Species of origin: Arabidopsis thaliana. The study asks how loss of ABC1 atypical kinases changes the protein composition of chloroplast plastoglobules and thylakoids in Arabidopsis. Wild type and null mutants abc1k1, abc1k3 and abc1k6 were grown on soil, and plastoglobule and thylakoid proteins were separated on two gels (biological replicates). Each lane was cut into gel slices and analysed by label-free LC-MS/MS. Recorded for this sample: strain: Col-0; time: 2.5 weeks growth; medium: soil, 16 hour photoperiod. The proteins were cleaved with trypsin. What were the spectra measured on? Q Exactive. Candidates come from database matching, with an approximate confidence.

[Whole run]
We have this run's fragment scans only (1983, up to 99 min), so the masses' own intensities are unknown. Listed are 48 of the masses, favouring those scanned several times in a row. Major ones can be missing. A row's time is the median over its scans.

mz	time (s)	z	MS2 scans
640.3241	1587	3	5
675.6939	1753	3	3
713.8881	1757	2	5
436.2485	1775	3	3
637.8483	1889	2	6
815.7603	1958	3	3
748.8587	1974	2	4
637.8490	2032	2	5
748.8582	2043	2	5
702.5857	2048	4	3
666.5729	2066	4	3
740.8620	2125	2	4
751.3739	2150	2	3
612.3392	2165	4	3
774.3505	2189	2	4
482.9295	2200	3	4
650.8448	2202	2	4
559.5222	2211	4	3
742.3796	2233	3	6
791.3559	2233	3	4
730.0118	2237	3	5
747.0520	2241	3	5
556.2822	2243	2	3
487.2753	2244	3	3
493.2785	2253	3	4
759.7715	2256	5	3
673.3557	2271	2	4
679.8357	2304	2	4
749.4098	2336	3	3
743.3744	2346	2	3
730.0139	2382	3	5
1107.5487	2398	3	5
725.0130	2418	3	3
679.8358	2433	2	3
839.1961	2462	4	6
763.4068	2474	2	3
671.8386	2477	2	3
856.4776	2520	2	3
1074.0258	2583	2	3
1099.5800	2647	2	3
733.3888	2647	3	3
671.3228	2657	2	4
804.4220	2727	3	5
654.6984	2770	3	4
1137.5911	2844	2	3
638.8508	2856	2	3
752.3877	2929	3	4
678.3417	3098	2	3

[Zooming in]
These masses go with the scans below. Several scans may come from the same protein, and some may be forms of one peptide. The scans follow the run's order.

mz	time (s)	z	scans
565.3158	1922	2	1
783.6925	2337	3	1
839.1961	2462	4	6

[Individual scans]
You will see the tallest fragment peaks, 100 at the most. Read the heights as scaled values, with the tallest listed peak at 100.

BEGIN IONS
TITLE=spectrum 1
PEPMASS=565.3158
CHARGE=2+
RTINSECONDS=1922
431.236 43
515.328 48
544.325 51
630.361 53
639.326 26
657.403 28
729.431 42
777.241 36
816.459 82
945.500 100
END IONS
What it could be:
  ALESVDGALVR: 99%
From: hypothetical protein (AT9943_LOCUS18461, A0A7G2F653)
Matched peaks: y5 515.328, y6 630.361, y7 729.431, y8 816.459, y9 945.500

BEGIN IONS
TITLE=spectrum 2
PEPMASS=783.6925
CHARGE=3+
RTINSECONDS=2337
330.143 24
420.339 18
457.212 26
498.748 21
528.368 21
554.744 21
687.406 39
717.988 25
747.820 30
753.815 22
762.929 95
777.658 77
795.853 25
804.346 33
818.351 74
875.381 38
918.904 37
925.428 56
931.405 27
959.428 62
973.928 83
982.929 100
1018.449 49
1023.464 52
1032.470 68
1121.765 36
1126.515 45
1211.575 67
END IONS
What it could be: none found

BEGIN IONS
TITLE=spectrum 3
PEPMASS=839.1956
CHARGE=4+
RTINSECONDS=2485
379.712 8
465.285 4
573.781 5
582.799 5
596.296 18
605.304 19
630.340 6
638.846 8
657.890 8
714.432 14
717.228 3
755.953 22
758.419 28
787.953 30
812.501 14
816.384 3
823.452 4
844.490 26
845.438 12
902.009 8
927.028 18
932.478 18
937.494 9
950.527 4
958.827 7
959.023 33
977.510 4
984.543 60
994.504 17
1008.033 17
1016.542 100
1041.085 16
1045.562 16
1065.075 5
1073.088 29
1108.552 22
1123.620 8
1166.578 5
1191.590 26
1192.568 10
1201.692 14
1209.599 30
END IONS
What it could be: unidentified

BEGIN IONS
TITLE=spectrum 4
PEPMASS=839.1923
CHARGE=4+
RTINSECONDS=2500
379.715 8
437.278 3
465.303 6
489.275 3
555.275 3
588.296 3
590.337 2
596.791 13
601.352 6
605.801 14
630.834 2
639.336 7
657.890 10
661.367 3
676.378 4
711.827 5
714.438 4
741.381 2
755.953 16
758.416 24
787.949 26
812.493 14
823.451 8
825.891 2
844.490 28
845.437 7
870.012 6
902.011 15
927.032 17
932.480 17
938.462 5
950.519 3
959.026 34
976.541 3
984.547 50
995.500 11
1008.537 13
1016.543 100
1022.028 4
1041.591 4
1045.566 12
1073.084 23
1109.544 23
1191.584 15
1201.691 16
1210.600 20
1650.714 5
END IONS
What it could be: no peptide assigned

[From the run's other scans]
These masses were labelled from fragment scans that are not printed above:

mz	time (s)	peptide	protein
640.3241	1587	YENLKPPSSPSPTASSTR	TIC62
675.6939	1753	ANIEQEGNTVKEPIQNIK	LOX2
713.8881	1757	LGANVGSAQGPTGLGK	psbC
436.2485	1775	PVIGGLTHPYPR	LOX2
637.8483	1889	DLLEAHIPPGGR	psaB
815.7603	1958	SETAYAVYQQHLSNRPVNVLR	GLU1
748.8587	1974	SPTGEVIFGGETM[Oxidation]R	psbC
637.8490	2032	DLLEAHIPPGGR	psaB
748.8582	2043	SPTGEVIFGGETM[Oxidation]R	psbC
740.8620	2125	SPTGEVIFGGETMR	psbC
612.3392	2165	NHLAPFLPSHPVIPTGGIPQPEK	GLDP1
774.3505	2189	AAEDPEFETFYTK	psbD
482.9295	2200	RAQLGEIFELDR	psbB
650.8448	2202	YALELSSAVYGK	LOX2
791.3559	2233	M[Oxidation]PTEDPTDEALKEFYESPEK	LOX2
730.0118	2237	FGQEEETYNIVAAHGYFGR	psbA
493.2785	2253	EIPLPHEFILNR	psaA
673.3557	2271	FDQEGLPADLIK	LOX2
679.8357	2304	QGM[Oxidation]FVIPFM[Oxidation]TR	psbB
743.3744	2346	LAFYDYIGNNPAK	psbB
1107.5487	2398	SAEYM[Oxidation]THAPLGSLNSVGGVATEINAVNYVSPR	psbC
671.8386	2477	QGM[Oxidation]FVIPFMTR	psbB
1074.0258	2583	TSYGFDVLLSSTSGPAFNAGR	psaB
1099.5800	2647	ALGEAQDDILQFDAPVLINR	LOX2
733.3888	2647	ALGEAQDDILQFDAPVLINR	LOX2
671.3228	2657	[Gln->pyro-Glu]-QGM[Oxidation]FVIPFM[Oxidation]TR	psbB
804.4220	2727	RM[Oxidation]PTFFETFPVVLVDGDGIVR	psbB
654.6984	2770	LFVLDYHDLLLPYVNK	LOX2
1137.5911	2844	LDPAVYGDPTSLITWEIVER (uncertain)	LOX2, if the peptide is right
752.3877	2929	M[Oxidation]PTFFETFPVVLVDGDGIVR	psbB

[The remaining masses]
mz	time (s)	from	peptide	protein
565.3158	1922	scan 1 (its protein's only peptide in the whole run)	ALESVDGALVR	hypothetical protein (A0A7G2F653) (rests on one peptide)
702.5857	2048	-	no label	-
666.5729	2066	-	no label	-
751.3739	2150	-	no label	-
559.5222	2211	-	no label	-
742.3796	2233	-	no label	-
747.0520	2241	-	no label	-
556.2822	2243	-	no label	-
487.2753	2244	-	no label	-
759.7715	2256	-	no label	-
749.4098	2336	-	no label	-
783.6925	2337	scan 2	no label	-
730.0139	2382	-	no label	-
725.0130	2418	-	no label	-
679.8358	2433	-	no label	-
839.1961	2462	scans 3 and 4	no label	-
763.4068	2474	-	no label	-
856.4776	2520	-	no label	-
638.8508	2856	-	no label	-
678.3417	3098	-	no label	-